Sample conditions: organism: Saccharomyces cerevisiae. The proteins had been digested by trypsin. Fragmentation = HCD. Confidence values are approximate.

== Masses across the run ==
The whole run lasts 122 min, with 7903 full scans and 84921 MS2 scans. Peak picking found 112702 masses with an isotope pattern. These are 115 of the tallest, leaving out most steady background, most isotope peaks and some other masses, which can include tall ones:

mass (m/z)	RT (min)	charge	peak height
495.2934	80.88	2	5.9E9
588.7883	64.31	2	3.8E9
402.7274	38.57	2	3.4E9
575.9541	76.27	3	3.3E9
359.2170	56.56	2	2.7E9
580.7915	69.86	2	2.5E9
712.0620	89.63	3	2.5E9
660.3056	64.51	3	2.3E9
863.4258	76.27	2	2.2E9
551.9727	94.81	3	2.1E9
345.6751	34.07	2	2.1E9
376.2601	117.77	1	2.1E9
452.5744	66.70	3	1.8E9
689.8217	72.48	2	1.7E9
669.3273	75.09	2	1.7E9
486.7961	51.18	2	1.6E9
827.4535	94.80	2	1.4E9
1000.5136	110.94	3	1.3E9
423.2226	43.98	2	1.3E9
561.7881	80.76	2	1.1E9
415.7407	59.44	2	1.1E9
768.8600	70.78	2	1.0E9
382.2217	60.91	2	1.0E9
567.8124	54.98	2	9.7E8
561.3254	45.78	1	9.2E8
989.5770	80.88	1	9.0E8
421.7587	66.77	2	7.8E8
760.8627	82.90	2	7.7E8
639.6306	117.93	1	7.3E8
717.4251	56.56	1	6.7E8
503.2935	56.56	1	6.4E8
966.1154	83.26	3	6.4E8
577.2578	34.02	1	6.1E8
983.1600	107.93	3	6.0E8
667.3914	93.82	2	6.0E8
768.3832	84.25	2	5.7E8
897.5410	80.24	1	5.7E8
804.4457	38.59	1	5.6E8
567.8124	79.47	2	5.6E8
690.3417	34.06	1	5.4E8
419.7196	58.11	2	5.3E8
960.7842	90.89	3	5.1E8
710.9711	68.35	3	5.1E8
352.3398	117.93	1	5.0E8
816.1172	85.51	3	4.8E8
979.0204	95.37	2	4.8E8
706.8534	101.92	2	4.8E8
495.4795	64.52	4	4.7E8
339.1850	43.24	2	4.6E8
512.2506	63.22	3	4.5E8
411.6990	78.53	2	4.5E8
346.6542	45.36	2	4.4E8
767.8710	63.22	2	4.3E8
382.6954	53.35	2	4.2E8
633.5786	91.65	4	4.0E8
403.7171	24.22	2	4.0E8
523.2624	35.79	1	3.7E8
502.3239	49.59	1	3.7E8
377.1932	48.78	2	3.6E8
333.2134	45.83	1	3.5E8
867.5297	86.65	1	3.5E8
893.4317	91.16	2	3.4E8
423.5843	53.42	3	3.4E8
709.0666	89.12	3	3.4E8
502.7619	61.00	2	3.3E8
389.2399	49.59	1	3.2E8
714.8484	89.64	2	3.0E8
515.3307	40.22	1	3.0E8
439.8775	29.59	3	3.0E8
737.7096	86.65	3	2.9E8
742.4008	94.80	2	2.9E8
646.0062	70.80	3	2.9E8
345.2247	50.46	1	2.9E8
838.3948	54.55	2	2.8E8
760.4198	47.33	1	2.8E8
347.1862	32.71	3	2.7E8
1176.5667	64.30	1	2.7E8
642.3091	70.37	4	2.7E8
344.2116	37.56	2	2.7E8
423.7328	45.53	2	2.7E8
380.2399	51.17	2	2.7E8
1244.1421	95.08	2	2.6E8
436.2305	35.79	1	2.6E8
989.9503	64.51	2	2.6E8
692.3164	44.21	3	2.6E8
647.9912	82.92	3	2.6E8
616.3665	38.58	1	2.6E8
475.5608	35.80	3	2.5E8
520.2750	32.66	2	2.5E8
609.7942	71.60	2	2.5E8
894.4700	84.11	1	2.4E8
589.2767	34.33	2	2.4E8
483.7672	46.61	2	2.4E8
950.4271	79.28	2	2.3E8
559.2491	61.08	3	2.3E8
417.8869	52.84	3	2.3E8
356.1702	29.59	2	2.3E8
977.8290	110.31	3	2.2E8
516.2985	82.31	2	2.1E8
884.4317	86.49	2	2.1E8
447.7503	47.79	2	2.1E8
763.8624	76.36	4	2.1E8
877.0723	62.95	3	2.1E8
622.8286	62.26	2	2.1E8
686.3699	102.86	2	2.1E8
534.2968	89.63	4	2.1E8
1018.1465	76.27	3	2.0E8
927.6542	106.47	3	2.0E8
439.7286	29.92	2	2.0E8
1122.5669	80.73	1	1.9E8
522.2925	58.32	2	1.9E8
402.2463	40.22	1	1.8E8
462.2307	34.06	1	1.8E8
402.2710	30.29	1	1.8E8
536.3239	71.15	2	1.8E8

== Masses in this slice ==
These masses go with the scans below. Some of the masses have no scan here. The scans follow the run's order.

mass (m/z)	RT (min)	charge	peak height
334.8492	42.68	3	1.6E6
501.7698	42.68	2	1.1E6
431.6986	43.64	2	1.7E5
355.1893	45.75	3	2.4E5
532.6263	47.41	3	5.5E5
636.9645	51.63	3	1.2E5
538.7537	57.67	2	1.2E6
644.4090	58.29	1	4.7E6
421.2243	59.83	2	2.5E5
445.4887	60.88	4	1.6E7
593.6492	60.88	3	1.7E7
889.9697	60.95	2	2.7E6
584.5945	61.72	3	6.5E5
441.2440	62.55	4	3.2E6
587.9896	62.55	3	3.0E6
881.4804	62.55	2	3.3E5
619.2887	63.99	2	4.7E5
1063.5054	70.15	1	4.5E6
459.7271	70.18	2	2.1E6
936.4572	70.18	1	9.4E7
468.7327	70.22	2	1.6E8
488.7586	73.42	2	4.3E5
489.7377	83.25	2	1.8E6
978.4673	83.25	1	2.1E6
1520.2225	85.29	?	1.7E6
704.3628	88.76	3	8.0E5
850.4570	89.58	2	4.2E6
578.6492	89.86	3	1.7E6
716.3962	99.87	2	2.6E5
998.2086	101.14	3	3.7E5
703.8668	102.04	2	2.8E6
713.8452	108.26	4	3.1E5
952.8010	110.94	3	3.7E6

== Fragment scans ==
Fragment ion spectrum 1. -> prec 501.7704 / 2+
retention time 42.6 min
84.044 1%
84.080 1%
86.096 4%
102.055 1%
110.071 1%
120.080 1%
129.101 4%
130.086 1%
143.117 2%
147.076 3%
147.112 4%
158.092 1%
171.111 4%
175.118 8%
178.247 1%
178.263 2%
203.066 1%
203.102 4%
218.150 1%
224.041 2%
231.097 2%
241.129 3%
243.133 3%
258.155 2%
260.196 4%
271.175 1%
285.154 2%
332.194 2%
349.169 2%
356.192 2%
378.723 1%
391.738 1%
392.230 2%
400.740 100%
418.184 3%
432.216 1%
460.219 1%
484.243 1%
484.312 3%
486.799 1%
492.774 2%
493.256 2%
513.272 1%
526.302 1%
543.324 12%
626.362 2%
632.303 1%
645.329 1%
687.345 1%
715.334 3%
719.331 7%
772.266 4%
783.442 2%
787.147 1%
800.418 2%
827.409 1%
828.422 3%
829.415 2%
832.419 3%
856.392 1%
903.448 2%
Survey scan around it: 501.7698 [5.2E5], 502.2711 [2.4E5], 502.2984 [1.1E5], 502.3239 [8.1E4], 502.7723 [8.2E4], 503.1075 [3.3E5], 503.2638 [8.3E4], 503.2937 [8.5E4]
Top candidate: SDTRPSALR
Reliability: fairly high
Annotation: 175.118 [y1]; 543.324 [y5]; 400.740 [y7++]; 203.066 [b2]; 460.219 [b4]; 715.334 [b7]; 828.422 [b8]; 158.092 [y1-NH3]; 271.175 [y2-NH3]; 526.302 [y5-NH3]; 783.442 [y7-NH3]; 391.738 [y7-H2O++]; 392.230 [y7-NH3++]; 349.169 [b7-H2O++]; 432.216 [a4]; 687.345 [a7]; 493.256 [p-NH3++]; 258.155 [internal TR]; 86.096 [imm(L/I)]
Further peaks fit a co-eluting peptide: VAISENNQK/2 at m/z 501.76, with 147.112 [y1]; 171.111 [b2]; 632.303 [y5]; 719.331 [y6]; 832.419 [y7]; 903.448 [y8]

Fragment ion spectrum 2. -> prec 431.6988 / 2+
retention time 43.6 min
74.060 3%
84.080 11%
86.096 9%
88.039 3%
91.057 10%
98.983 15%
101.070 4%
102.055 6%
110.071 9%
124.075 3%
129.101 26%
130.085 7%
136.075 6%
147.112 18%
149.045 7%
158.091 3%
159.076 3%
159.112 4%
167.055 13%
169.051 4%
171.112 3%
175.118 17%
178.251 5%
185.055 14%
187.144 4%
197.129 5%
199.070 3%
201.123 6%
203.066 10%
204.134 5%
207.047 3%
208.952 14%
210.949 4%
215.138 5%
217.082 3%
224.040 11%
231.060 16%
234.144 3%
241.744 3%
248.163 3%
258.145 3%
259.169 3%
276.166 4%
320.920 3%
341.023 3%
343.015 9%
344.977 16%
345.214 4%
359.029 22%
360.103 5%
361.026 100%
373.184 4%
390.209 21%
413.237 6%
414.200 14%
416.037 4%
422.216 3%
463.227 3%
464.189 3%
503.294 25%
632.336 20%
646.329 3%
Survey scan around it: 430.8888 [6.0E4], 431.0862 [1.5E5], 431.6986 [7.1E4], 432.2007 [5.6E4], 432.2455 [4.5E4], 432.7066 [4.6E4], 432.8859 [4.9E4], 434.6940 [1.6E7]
Top candidate: DDEINTR
Reliability: high
Annotation: 175.118 [y1]; 276.166 [y2]; 390.209 [y3]; 503.294 [y4]; 632.336 [y5]; 231.060 [b2]; 360.103 [b3]; 158.091 [y1-NH3]; 373.184 [y3-NH3]; 88.039 [a1]; 203.066 [a2]; 74.060 [imm(T)]; 86.096 [imm(L/I)]; 102.055 [imm(E)]

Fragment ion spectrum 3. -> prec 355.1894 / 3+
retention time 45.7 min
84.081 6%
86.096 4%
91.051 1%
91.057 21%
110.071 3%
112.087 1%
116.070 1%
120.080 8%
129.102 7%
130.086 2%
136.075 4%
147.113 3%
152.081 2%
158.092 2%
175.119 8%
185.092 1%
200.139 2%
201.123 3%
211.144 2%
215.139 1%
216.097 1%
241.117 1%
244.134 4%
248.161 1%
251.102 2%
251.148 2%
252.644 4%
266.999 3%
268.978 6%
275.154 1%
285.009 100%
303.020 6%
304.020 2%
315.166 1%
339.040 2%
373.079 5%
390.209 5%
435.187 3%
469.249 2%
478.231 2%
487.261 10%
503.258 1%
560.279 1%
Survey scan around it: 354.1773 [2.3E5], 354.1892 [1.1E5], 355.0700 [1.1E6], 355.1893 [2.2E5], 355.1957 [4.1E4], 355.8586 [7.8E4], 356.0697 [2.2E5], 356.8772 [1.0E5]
Top candidate: AKDYVPSQR
Reliability: high
Annotation: 175.119 [y1]; 390.209 [y3]; 487.261 [y4]; 244.134 [y4++]; 200.139 [b2]; 315.166 [b3]; 478.231 [b4]; 158.092 [y1-NH3]; 469.249 [y4-H2O]; 84.081 [imm(K-NH3)]; 112.087 [imm(R-NH3)]; 136.075 [imm(Y)]

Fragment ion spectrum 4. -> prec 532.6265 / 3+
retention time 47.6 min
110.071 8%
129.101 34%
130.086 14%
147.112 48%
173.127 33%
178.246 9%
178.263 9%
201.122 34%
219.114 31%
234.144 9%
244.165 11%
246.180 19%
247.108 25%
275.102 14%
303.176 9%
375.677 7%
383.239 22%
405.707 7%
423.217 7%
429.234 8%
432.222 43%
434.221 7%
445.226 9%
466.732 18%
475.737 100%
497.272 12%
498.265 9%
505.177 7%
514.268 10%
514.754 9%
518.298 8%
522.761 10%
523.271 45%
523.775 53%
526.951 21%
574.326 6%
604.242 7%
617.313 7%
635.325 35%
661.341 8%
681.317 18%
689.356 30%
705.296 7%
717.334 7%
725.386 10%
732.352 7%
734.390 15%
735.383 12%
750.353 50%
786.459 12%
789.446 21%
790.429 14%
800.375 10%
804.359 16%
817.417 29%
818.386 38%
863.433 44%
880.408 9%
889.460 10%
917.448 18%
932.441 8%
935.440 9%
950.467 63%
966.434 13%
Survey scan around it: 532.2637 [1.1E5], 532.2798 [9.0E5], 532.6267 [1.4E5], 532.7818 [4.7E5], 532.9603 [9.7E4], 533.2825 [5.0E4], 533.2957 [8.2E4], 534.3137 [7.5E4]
Top candidate: KGSISAEHGIGFHKK
Reliability: fairly high
Annotation: 147.112 [y1]; 786.459 [y7]; 734.390 [y14++]; 405.707 [b8++]; 434.221 [b9++]; 661.341 [b13++]; 725.386 [b14++]; 129.101 [y1-H2O]; 130.086 [y1-NH3]; 526.951 [p-NH3+++]; 110.071 [imm(H)]
Further peaks fit a co-eluting peptide: ISLDHDHVK/2 at m/z 532.28, with 201.122 [b2]; 246.180 [y2]; 383.239 [y3]; 429.234 [b4]; 498.265 [y4]; 635.325 [y5]; 681.317 [b6]; 750.353 [y6]; 863.433 [y7]; 917.448 [b8]; 950.467 [y8]

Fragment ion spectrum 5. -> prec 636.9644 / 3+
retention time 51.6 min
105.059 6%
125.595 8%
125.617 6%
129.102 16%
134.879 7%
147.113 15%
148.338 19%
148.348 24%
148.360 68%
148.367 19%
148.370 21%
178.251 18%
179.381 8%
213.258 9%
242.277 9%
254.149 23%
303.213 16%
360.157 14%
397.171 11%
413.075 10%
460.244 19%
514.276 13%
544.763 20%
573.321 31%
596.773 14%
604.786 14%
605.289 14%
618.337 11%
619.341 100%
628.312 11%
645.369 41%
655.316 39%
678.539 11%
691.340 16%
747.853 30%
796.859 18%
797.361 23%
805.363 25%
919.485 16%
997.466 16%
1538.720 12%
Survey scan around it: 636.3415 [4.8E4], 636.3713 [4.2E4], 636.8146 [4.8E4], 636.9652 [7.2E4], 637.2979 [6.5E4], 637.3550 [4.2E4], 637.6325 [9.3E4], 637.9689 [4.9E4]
Top candidate: EGIDNATSSN[+0.9840]DKNNTLSK
Reliability: fairly high
Annotation: 147.113 [y1]; 919.485 [y8]; 460.244 [y8++]; 604.786 [y11++]; 655.316 [y12++]; 747.853 [y14++]; 805.363 [y15++]; 129.102 [y1-H2O]; 796.859 [y15-NH3++]; 397.171 [b4-H2O]; 605.289 [y11++ iso1]; 797.361 [y15-NH3++ iso1]

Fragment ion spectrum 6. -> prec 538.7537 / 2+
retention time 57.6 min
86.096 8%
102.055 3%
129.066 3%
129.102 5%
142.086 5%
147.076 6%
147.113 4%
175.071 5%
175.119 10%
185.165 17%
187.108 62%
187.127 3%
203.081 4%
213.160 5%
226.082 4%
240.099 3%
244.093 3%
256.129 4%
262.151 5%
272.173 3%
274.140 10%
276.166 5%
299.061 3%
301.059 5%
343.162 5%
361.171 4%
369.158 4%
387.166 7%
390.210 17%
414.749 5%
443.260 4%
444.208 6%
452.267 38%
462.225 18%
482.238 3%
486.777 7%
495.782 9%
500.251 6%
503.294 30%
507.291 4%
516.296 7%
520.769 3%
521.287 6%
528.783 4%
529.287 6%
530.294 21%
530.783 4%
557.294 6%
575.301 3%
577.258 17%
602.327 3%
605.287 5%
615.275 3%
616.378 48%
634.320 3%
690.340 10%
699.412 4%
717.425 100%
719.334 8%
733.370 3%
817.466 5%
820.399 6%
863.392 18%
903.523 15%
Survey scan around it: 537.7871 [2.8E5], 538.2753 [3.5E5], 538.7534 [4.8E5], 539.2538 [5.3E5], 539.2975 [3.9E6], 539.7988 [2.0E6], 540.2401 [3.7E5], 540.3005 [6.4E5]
Top candidate: ENINDIDSR at M+1
Reliability: low
Annotation: 175.119 [y1]; 262.151 [y2]; 605.287 [y5]; 719.334 [y6]; 244.093 [b2]; 226.082 [b2-H2O]; 102.055 [a1]; 86.096 [imm(L/I)]

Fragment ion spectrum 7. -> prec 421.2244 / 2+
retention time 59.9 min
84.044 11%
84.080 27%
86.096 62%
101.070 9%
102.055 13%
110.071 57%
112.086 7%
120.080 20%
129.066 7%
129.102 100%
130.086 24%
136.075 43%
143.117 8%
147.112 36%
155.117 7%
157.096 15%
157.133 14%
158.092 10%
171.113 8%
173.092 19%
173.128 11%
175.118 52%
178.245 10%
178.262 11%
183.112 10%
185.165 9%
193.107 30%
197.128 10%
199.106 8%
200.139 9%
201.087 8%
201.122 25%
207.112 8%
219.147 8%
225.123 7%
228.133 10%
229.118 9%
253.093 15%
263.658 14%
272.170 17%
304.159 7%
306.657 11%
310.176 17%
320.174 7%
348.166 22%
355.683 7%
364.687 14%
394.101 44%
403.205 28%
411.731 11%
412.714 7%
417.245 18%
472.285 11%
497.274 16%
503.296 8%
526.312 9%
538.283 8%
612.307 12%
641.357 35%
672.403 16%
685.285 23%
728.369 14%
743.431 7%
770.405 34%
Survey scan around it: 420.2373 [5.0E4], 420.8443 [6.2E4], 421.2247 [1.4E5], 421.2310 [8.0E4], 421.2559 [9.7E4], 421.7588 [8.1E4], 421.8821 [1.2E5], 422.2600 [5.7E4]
Top candidate: AEE[-18.0106]ILER
Reliability: fairly high
Annotation: 175.118 [y1]; 304.159 [y2]; 417.245 [y3]; 641.357 [y5]; 770.405 [y6]; 201.087 [b2]; 538.283 [b5]; 158.092 [y1-NH3]; 173.092 [a2]; 412.714 [p-NH3++]; 84.044 [imm(E-H2O)]; 86.096 [imm(L/I)]; 102.055 [imm(E)]; 112.086 [imm(R-NH3)]

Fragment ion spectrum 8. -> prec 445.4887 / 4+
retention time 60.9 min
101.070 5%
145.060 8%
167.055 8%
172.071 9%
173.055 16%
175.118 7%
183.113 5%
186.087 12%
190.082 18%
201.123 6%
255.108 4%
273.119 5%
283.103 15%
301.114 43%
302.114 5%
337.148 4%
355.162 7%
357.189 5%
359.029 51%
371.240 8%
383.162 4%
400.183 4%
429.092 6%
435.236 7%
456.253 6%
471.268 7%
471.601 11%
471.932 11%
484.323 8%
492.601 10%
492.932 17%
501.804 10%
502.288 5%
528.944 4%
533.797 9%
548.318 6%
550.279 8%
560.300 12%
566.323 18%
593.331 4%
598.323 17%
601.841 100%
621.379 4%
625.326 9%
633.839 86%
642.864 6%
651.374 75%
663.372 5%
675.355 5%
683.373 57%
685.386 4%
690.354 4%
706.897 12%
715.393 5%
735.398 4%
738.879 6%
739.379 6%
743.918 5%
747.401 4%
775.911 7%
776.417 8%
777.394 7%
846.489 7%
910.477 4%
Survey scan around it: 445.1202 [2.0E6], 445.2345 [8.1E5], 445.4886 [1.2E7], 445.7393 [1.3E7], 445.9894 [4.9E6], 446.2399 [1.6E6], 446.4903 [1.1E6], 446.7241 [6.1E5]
Top candidate: IN[+0.9840]GQVAERPQHLIM[+15.9949]R
Reliability: high
Annotation: 175.118 [y1]; 435.236 [y3]; 548.318 [y4]; 685.386 [y5]; 910.477 [y7]; 533.797 [y8++]; 598.323 [y9++]; 633.839 [y10++]; 683.373 [y11++]; 747.401 [y12++]; 775.911 [y13++]; 371.240 [y3-CH4SO]; 484.323 [y4-CH4SO]; 621.379 [y5-CH4SO]; 846.489 [y7-CH4SO]; 501.804 [y8-CH4SO++]; 566.323 [y9-CH4SO++]; 601.841 [y10-CH4SO++]; 625.326 [y10-NH3++]; 651.374 [y11-CH4SO++]; 738.879 [y12-NH3++]; 743.918 [y13-CH4SO++]; 201.123 [a2]; 301.114 [internal N[+0.9840]GQ]; 357.189 [internal AER]; 400.183 [internal N[+0.9840]GQV]; 456.253 [internal VAER]; 101.070 [imm(Q)]; 739.379 [y12-NH3++ iso1]; 776.417 [y13++ iso1]

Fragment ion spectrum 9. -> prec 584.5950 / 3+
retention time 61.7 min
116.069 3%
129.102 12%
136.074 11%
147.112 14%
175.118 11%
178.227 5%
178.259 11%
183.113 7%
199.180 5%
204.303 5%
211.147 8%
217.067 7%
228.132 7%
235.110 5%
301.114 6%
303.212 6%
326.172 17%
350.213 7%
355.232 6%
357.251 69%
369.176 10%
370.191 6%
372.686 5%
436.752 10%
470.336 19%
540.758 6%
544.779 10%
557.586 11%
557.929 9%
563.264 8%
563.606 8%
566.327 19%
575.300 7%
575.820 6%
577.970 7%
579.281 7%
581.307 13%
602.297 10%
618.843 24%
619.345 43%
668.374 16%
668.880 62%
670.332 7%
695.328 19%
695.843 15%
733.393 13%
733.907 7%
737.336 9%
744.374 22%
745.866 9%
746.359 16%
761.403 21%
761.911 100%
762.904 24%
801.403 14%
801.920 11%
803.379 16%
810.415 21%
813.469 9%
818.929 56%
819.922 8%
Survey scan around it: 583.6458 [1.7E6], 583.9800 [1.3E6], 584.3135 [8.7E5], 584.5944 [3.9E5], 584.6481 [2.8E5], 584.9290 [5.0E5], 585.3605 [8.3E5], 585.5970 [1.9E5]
Top candidate: M[+15.9949]NTWDTDKYYDRK
Reliability: fairly high
Annotation: 147.112 [y1]; 303.212 [y2]; 581.307 [y4]; 744.374 [y5]; 372.686 [y5++]; 544.779 [y8++]; 602.297 [y9++]; 695.328 [y10++]; 129.102 [y1-H2O]; 737.336 [y11-NH3++]; 563.264 [p-CH4SO+++]; 136.074 [imm(Y)]

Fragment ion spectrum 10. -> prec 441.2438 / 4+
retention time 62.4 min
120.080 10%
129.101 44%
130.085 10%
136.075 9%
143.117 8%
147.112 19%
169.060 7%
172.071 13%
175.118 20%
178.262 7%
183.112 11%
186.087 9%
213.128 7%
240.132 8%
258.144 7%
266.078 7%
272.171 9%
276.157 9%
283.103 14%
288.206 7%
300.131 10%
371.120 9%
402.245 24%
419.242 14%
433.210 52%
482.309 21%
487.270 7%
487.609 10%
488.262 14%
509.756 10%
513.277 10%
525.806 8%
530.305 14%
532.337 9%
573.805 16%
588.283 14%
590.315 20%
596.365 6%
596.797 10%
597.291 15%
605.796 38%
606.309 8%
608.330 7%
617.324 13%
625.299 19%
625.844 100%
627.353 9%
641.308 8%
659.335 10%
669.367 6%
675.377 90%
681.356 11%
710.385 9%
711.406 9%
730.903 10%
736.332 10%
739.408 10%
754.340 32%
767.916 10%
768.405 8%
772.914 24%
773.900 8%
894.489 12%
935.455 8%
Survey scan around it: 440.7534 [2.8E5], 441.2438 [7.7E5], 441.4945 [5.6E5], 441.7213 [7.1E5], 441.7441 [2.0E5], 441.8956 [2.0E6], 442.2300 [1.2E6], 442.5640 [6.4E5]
Top candidate: INGQVAERPQHLIMR
Reliability: high
Annotation: 175.118 [y1]; 419.242 [y3]; 532.337 [y4]; 894.489 [y7]; 525.806 [y8++]; 590.315 [y9++]; 625.844 [y10++]; 675.377 [y11++]; 739.408 [y12++]; 767.916 [y13++]; 617.324 [y10-NH3++]; 730.903 [y12-NH3++]; 300.131 [internal NGQ]

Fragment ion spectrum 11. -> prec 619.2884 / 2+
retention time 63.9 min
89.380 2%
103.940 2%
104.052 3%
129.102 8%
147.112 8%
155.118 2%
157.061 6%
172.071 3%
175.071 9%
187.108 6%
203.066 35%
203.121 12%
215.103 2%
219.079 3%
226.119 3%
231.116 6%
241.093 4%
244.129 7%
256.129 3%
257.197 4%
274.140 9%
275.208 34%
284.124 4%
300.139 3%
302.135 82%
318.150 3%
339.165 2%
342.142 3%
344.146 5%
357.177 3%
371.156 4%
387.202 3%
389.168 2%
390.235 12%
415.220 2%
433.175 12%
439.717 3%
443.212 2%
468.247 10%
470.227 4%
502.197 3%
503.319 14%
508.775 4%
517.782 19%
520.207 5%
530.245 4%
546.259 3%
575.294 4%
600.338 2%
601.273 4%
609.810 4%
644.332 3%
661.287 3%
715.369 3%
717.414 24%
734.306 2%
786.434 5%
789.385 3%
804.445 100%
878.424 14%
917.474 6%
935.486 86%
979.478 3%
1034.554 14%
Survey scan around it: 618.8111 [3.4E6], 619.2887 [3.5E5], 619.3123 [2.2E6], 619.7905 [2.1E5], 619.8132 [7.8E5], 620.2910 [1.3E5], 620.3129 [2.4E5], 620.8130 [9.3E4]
Top candidate: NGSTPADAFETK
Reliability: low
Annotation: 147.112 [y1]; 878.424 [y8]; 439.717 [y8++]; 979.478 [y9]; 172.071 [b2]; 129.102 [y1-H2O]; 241.093 [b3-H2O]; 342.142 [b4-H2O]

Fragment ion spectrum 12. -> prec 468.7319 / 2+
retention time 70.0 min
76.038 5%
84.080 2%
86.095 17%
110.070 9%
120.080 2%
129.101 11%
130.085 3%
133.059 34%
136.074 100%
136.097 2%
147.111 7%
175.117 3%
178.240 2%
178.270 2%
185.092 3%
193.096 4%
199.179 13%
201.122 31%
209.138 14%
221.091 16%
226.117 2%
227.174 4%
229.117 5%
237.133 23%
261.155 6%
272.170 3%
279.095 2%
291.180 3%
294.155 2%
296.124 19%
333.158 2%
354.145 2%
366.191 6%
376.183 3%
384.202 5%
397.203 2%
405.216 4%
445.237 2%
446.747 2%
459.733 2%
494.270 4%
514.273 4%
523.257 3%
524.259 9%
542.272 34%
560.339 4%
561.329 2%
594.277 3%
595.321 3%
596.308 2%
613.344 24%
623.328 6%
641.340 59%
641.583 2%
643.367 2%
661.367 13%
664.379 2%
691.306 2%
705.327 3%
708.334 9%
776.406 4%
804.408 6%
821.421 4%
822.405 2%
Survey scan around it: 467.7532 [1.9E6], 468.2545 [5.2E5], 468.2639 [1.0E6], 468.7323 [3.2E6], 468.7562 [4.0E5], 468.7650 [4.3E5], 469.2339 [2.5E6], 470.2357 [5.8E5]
Top candidate: HVFTGVYGG
Reliability: high
Annotation: 76.038 [y1]; 133.059 [y2]; 296.124 [y3]; 237.133 [b2]; 384.202 [b3]; 542.272 [b5]; 641.340 [b6]; 804.408 [b7]; 366.191 [b3-H2O]; 524.259 [b5-H2O]; 623.328 [b6-H2O]; 209.138 [a2]; 514.273 [a5]; 613.344 [a6]; 776.406 [a7]; 459.733 [p-H2O++]; 193.096 [internal YG-CO]; 221.091 [internal YG]; 110.070 [imm(H)]; 120.080 [imm(F)]; 136.074 [imm(Y)]

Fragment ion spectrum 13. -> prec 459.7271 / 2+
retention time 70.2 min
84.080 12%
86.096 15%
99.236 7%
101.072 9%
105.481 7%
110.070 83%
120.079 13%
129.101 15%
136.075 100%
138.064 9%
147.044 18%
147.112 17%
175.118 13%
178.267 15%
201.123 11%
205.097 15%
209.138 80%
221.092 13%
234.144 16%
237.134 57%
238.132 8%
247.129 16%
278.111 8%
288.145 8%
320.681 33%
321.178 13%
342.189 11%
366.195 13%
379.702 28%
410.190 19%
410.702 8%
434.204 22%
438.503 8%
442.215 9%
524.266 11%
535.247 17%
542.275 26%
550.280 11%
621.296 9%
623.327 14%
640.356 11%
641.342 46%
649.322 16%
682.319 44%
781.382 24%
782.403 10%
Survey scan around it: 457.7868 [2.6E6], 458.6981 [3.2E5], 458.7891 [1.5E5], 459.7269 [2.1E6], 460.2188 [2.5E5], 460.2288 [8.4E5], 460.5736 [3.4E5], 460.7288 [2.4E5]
Top candidate: not identified

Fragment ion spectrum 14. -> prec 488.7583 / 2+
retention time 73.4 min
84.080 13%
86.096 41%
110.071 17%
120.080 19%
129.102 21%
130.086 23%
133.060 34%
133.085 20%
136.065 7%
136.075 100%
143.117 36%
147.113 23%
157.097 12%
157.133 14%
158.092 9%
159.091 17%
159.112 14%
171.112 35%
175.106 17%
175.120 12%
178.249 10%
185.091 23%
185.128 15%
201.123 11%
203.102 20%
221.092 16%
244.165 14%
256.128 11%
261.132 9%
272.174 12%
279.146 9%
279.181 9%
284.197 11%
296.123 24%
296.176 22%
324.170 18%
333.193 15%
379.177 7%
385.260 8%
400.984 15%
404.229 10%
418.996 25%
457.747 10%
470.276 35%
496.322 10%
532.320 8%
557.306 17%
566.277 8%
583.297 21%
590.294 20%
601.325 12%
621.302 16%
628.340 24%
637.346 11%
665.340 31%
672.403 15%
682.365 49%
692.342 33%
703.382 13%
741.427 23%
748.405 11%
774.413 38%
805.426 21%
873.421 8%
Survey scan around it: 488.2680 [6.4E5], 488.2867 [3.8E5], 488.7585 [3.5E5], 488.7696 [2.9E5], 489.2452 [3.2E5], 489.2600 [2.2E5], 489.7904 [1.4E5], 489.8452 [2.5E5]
Top candidate: TTAIADAWK
Reliability: high
Annotation: 147.113 [y1]; 333.193 [y2]; 404.229 [y3]; 590.294 [y5]; 703.382 [y6]; 774.413 [y7]; 203.102 [b2]; 129.102 [y1-H2O]; 130.086 [y1-NH3]; 185.091 [b2-H2O]; 256.128 [b3-H2O]; 175.106 [a2]; 84.080 [imm(K-NH3)]; 86.096 [imm(L/I)]; 159.091 [imm(W)]

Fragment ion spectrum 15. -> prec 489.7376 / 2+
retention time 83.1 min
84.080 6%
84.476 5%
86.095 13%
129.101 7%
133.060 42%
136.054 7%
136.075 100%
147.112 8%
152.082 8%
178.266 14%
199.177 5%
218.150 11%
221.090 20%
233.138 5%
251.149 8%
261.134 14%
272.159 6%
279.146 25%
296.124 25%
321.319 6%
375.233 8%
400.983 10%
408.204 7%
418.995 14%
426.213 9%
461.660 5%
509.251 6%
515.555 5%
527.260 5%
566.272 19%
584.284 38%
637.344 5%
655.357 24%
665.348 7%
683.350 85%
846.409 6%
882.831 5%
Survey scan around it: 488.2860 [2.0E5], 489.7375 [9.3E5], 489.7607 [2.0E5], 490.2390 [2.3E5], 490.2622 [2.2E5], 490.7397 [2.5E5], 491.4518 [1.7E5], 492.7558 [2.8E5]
Compared with scan 12, the neutral mass is about 42.01 Da heavier. Shared peaks include scan 12's y2 and y3. Shifted by that mass: that scan's b2 to 279.146, b3 to 426.213, b5 to 584.284, b6 to 683.350, b7 to 846.409.
Top candidate: [+42.0106]-HVFTGVYGG
Reliability: fairly high
Annotation: 133.060 [y2]; 296.124 [y3]; 279.146 [b2]; 426.213 [b3]; 527.260 [b4]; 584.284 [b5]; 683.350 [b6]; 846.409 [b7]; 261.134 [b2-H2O]; 408.204 [b3-H2O]; 509.251 [b4-H2O]; 566.272 [b5-H2O]; 665.348 [b6-H2O]; 152.082 [a1]; 251.149 [a2]; 655.357 [a6]; 221.090 [internal YG]; 136.075 [imm(Y)]

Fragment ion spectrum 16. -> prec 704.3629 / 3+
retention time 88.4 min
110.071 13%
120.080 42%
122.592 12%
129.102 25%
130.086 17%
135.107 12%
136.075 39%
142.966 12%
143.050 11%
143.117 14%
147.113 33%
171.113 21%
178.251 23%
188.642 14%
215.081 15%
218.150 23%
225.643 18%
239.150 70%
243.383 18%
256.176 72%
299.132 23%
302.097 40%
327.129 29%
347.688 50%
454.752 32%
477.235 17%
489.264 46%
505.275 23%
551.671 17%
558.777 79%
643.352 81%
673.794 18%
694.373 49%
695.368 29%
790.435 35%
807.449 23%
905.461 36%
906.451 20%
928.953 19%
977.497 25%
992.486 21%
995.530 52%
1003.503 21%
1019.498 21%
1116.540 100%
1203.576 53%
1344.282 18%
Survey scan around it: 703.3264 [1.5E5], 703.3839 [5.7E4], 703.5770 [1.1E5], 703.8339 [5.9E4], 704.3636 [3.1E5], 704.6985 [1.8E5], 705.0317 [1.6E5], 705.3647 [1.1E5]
Top candidate: VRPPPM[+15.9949]LTSPNDFPNWVK
Reliability: high
Annotation: 147.113 [y1]; 643.352 [y5]; 790.435 [y6]; 905.461 [y7]; 1019.498 [y8]; 1116.540 [y9]; 558.777 [y9++]; 1203.576 [y10]; 256.176 [b2]; 225.643 [b4++]; 694.373 [b6]; 347.688 [b6++]; 807.449 [b7]; 454.752 [b8++]; 995.530 [b9]; 129.102 [y1-H2O]; 130.086 [y1-NH3]; 239.150 [b2-NH3]; 120.080 [b2-NH3++]; 489.264 [b9-H2O++]; 299.132 [internal SPN]; 327.129 [internal PND]

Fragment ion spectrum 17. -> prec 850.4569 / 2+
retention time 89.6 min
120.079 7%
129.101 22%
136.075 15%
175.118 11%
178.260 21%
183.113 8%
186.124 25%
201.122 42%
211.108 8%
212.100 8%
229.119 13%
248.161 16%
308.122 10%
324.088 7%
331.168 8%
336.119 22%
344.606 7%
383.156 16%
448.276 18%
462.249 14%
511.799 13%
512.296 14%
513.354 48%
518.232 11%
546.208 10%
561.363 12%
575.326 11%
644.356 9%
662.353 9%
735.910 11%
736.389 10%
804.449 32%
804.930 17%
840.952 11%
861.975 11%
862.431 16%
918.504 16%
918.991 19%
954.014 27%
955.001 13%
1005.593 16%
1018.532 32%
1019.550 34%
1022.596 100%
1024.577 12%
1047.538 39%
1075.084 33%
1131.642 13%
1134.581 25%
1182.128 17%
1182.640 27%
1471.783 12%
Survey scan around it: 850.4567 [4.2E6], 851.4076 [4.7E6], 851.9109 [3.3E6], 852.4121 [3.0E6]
Top candidate: unassigned

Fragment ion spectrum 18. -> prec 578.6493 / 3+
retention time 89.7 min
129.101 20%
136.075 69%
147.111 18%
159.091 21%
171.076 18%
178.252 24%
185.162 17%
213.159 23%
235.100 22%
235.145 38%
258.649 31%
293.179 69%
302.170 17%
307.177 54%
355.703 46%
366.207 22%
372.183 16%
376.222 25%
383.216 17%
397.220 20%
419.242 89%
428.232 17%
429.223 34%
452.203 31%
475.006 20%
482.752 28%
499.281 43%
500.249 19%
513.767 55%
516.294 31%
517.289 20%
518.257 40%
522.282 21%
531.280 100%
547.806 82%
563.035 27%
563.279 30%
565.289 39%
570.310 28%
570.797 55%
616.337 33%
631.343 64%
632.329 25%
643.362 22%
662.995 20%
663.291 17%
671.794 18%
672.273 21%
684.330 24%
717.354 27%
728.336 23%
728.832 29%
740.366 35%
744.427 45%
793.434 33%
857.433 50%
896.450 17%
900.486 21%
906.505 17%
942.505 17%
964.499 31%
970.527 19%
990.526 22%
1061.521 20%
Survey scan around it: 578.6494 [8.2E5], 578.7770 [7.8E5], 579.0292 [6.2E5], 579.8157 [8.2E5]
Top candidate: WQHIPLSQLIEQNK
Reliability: fairly high
Annotation: 147.111 [y1]; 518.257 [y4]; 631.343 [y5]; 744.427 [y6]; 452.203 [b3]; 565.289 [b4]; 990.526 [b8]; 129.101 [y1-H2O]; 372.183 [y3-NH3]; 500.249 [y4-H2O]; 428.232 [y7-NH3++]; 942.505 [y8-NH3]; 159.091 [imm(W)]

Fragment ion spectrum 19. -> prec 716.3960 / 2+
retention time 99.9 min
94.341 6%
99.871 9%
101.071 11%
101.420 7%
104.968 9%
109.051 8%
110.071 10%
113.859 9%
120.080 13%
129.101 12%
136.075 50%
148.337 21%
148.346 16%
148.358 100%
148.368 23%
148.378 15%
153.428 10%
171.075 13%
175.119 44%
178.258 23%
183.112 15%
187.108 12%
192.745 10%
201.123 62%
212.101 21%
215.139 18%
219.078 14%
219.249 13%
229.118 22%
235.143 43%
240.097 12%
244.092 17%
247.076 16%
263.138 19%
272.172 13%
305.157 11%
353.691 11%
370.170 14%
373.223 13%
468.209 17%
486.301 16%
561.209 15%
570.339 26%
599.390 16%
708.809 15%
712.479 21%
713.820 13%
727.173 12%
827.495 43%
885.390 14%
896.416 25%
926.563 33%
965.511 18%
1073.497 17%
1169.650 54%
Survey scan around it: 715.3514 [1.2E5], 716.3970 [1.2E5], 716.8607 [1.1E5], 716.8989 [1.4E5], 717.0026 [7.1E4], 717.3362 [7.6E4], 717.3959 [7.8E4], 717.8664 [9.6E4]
Top candidate: YVNEVDLLLTPR
Reliability: high
Annotation: 175.119 [y1]; 272.172 [y2]; 373.223 [y3]; 486.301 [y4]; 599.390 [y5]; 712.479 [y6]; 827.495 [y7]; 926.563 [y8]; 1169.650 [y10]; 263.138 [b2]; 235.143 [a2]; 136.075 [imm(Y)]

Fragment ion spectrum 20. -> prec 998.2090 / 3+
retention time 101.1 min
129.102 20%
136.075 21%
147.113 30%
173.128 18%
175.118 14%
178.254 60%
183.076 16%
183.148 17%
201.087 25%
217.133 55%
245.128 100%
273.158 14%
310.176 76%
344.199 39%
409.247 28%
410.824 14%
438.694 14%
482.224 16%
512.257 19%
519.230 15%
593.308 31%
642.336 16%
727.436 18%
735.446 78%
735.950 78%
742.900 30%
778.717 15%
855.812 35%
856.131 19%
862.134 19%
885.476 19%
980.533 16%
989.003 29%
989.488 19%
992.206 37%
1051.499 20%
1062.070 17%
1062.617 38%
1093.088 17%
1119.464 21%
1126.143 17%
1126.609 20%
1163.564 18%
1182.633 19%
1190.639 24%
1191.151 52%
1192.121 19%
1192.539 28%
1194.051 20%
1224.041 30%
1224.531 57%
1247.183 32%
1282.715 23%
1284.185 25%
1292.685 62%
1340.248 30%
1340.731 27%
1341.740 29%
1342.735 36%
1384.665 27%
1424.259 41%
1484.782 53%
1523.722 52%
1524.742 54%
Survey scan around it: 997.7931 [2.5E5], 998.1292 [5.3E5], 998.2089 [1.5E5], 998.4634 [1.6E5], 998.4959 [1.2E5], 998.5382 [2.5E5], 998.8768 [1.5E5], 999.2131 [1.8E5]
Top candidate: EAIDAIEQPSRPTDKPLRLPLQDVYK
Reliability: fairly high
Annotation: 147.113 [y1]; 310.176 [y2]; 409.247 [y3]; 735.446 [y12++]; 1126.143 [y19++]; 1190.639 [y20++]; 1247.183 [y21++]; 1282.715 [y22++]; 1340.248 [y23++]; 201.087 [b2]; 1523.722 [b14]; 1292.685 [b23++]; 129.102 [y1-H2O]; 183.076 [b2-H2O]; 482.224 [b5-H2O]; 1284.185 [b23-NH3++]; 992.206 [p-H2O+++]; 136.075 [imm(Y)]; 735.950 [y12++ iso1]

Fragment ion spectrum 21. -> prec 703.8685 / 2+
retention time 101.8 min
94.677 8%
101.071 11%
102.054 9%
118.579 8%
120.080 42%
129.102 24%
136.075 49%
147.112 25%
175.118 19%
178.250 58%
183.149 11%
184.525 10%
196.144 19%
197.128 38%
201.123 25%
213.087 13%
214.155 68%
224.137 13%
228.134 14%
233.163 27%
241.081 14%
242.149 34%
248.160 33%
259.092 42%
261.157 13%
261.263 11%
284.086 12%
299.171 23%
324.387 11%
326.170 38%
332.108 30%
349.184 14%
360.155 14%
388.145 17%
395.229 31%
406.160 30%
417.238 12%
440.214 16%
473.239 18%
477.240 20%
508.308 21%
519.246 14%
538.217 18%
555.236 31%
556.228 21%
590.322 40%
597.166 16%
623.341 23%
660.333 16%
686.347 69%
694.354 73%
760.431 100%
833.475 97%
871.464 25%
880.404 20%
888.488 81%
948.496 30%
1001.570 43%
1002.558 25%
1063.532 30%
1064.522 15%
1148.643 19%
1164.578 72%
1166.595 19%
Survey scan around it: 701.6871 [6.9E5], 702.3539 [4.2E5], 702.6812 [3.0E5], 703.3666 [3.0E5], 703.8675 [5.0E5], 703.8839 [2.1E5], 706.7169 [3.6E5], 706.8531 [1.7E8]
Top candidate: EEFLQGLLQSSR
Reliability: high
Annotation: 175.118 [y1]; 349.184 [y3]; 477.240 [y4]; 590.322 [y5]; 760.431 [y7]; 888.488 [y8]; 1001.570 [y9]; 1148.643 [y10]; 259.092 [b2]; 406.160 [b3]; 519.246 [b4]; 871.464 [y8-NH3]; 241.081 [b2-H2O]; 388.145 [b3-H2O]; 102.054 [a1]; 299.171 [internal LQG]; 101.071 [imm(Q)]; 120.080 [imm(F)]

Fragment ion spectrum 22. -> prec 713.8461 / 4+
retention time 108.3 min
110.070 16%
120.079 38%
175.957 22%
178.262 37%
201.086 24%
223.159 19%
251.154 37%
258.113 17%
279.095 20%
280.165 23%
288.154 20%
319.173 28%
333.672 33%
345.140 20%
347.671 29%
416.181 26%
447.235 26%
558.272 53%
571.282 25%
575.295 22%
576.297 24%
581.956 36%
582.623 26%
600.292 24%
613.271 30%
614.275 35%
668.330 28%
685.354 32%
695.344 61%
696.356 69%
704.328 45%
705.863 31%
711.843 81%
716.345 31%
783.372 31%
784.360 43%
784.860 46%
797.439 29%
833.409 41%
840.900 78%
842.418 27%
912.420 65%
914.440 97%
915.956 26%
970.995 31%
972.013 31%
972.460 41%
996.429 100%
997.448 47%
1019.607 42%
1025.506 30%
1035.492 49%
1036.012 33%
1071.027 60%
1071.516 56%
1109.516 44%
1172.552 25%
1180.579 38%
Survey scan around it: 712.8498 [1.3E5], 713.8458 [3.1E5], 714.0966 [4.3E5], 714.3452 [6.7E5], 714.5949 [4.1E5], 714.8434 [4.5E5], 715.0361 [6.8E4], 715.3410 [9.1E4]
Top candidate: HLNM[+15.9949]TVAELFLDIHAIYEEQQGSR with a sodium ion in place of a proton (+21.982 Da); the site is not settled
Reliability: fairly high
Annotation: 319.173 [y3]; 447.235 [y4]; 575.295 [y5]; 704.328 [y6]; 996.429 [y8]; 1109.516 [y9]; 1180.579 [y10]; 784.360 [y13++]; 840.900 [y14++]; 914.440 [y15++]; 970.995 [y16++]; 1035.492 [y17++]; 1071.027 [y18++]; 251.154 [b2]; 613.271 [b5]; 783.372 [b7]; 912.420 [b8]; 1025.506 [b9]; 711.843 [b12++]; 558.272 [b14+++]; 581.956 [b15+++]; 347.671 [b6-H2O++]; 223.159 [a2]; 201.086 [internal AE]; 110.070 [imm(H)]; 120.079 [imm(F)]; 784.860 [y13++ iso1]

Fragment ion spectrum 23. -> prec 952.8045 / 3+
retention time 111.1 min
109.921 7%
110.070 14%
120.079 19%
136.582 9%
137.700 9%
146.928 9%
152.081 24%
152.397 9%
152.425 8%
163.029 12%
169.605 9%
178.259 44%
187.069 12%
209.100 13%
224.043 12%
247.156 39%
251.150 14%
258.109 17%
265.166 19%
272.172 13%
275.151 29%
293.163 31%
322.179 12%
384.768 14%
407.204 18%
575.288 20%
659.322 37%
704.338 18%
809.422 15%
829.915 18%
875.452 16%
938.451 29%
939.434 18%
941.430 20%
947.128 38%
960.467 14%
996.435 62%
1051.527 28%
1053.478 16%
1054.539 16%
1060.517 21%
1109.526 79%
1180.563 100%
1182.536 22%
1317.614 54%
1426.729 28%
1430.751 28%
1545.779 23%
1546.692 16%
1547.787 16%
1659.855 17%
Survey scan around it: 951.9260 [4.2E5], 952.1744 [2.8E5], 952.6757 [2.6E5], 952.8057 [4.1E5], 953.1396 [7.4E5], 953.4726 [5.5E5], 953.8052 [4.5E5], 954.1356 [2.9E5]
Top candidate: [+42.0106]-HLNMTVAELFLDIHAIYEEQQGSR
Reliability: low
Annotation: 575.288 [y5]; 704.338 [y6]; 996.435 [y8]; 1109.526 [y9]; 1180.563 [y10]; 1317.614 [y11]; 659.322 [y11++]; 829.915 [y14++]; 293.163 [b2]; 407.204 [b3]; 938.451 [b8]; 1051.527 [b9]; 1426.729 [b12]; 275.151 [b2-H2O]; 152.081 [a1]; 265.166 [a2]; 947.128 [p-NH3+++]; 251.150 [internal IH]; 258.109 [internal EQ]; 110.070 [imm(H)]; 120.079 [imm(F)]

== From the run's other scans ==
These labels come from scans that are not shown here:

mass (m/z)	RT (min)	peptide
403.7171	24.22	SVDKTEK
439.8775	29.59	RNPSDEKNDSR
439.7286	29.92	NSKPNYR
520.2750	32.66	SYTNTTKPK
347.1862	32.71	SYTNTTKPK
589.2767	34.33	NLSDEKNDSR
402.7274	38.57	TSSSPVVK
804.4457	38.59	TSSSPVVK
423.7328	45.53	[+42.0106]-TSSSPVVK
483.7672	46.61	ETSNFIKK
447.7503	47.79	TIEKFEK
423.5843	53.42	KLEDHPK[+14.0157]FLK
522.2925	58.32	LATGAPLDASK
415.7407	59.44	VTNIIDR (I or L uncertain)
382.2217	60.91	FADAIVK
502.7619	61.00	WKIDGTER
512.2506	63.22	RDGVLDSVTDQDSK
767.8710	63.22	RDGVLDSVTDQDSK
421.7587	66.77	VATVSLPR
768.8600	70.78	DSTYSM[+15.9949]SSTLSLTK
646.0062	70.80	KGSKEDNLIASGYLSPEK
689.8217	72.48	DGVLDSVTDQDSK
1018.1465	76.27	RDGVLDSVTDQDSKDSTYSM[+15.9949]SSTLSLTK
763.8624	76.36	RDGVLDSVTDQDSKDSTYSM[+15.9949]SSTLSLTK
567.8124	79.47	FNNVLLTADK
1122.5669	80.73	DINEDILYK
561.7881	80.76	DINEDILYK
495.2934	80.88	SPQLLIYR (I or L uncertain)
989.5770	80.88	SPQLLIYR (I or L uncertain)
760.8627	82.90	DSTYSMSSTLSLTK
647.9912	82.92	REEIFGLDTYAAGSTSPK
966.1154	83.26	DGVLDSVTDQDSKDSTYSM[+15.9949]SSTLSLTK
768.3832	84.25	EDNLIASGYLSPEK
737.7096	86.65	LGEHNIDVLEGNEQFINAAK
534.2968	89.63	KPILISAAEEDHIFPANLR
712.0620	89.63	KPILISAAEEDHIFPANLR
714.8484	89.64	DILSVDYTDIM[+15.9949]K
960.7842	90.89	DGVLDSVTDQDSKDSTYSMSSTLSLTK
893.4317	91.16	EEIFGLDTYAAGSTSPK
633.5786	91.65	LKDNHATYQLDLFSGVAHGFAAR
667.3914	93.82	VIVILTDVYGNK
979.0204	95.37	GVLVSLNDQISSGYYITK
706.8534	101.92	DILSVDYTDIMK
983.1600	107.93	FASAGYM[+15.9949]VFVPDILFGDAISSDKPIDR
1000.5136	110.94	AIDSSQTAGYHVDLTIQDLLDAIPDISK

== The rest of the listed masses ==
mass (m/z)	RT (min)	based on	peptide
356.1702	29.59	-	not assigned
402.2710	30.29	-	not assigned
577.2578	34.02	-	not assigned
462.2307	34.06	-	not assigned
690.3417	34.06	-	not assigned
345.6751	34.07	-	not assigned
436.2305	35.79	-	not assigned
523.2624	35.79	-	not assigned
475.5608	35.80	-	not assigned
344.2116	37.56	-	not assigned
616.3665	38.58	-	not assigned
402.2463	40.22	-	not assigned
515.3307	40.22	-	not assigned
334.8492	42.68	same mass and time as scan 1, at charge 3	SDTRPSALR
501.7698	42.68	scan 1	SDTRPSALR
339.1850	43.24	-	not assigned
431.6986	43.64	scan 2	DDEINTR
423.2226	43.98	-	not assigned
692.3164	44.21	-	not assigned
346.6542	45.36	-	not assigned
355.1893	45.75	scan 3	AKDYVPSQR
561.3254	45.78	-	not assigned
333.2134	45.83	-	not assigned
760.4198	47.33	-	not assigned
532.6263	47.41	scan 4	KGSISAEHGIGFHKK
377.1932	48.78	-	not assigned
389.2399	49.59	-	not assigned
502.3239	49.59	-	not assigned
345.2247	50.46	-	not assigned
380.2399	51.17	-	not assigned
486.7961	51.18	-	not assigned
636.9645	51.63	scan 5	EGIDNATSSN[+0.9840]DKNNTLSK
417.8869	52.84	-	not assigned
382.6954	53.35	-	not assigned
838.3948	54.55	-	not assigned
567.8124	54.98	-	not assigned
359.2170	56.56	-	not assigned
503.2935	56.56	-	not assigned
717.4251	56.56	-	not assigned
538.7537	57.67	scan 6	ENINDIDSR at M+1 (only a guess)
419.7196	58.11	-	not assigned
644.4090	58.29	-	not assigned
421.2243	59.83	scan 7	AEE[-18.0106]ILER
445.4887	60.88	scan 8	IN[+0.9840]GQVAERPQHLIM[+15.9949]R
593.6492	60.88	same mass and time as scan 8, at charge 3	IN[+0.9840]GQVAERPQHLIM[+15.9949]R
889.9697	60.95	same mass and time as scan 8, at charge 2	IN[+0.9840]GQVAERPQHLIM[+15.9949]R
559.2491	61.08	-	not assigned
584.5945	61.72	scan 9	M[+15.9949]NTWDTDKYYDRK
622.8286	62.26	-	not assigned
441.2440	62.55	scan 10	INGQVAERPQHLIMR
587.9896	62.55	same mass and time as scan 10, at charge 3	INGQVAERPQHLIMR
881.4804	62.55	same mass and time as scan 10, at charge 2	INGQVAERPQHLIMR
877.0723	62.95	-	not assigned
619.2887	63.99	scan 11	NGSTPADAFETK (uncertain)
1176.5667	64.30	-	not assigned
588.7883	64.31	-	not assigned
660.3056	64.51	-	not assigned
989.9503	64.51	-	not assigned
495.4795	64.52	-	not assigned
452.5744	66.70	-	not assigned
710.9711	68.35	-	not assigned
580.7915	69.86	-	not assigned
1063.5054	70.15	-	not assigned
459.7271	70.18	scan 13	not assigned
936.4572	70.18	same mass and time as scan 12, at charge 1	HVFTGVYGG
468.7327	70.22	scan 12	HVFTGVYGG
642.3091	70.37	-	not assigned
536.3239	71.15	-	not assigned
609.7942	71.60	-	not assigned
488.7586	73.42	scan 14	TTAIADAWK
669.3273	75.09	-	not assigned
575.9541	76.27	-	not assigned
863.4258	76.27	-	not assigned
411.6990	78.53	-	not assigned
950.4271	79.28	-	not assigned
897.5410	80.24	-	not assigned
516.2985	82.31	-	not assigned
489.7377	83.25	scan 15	[+42.0106]-HVFTGVYGG
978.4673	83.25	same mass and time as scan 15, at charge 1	[+42.0106]-HVFTGVYGG
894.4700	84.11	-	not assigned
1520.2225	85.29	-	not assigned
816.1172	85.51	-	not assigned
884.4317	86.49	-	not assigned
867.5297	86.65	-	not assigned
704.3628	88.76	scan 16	VRPPPM[+15.9949]LTSPNDFPNWVK
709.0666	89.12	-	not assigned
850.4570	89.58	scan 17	not assigned
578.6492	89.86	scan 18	WQHIPLSQLIEQNK
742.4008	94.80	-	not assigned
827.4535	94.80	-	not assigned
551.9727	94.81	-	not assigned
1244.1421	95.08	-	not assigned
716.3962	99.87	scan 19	YVNEVDLLLTPR
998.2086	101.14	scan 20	EAIDAIEQPSRPTDKPLRLPLQDVYK
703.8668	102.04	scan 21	EEFLQGLLQSSR
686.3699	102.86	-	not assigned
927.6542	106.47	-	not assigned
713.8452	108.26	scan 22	HLNM[+15.9949]TVAELFLDIHAIYEEQQGSR and a sodium ion in place of a proton (+21.982 Da), position not fixed by the fragments
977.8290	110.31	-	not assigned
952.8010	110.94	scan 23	[+42.0106]-HLNMTVAELFLDIHAIYEEQQGSR (only a guess)
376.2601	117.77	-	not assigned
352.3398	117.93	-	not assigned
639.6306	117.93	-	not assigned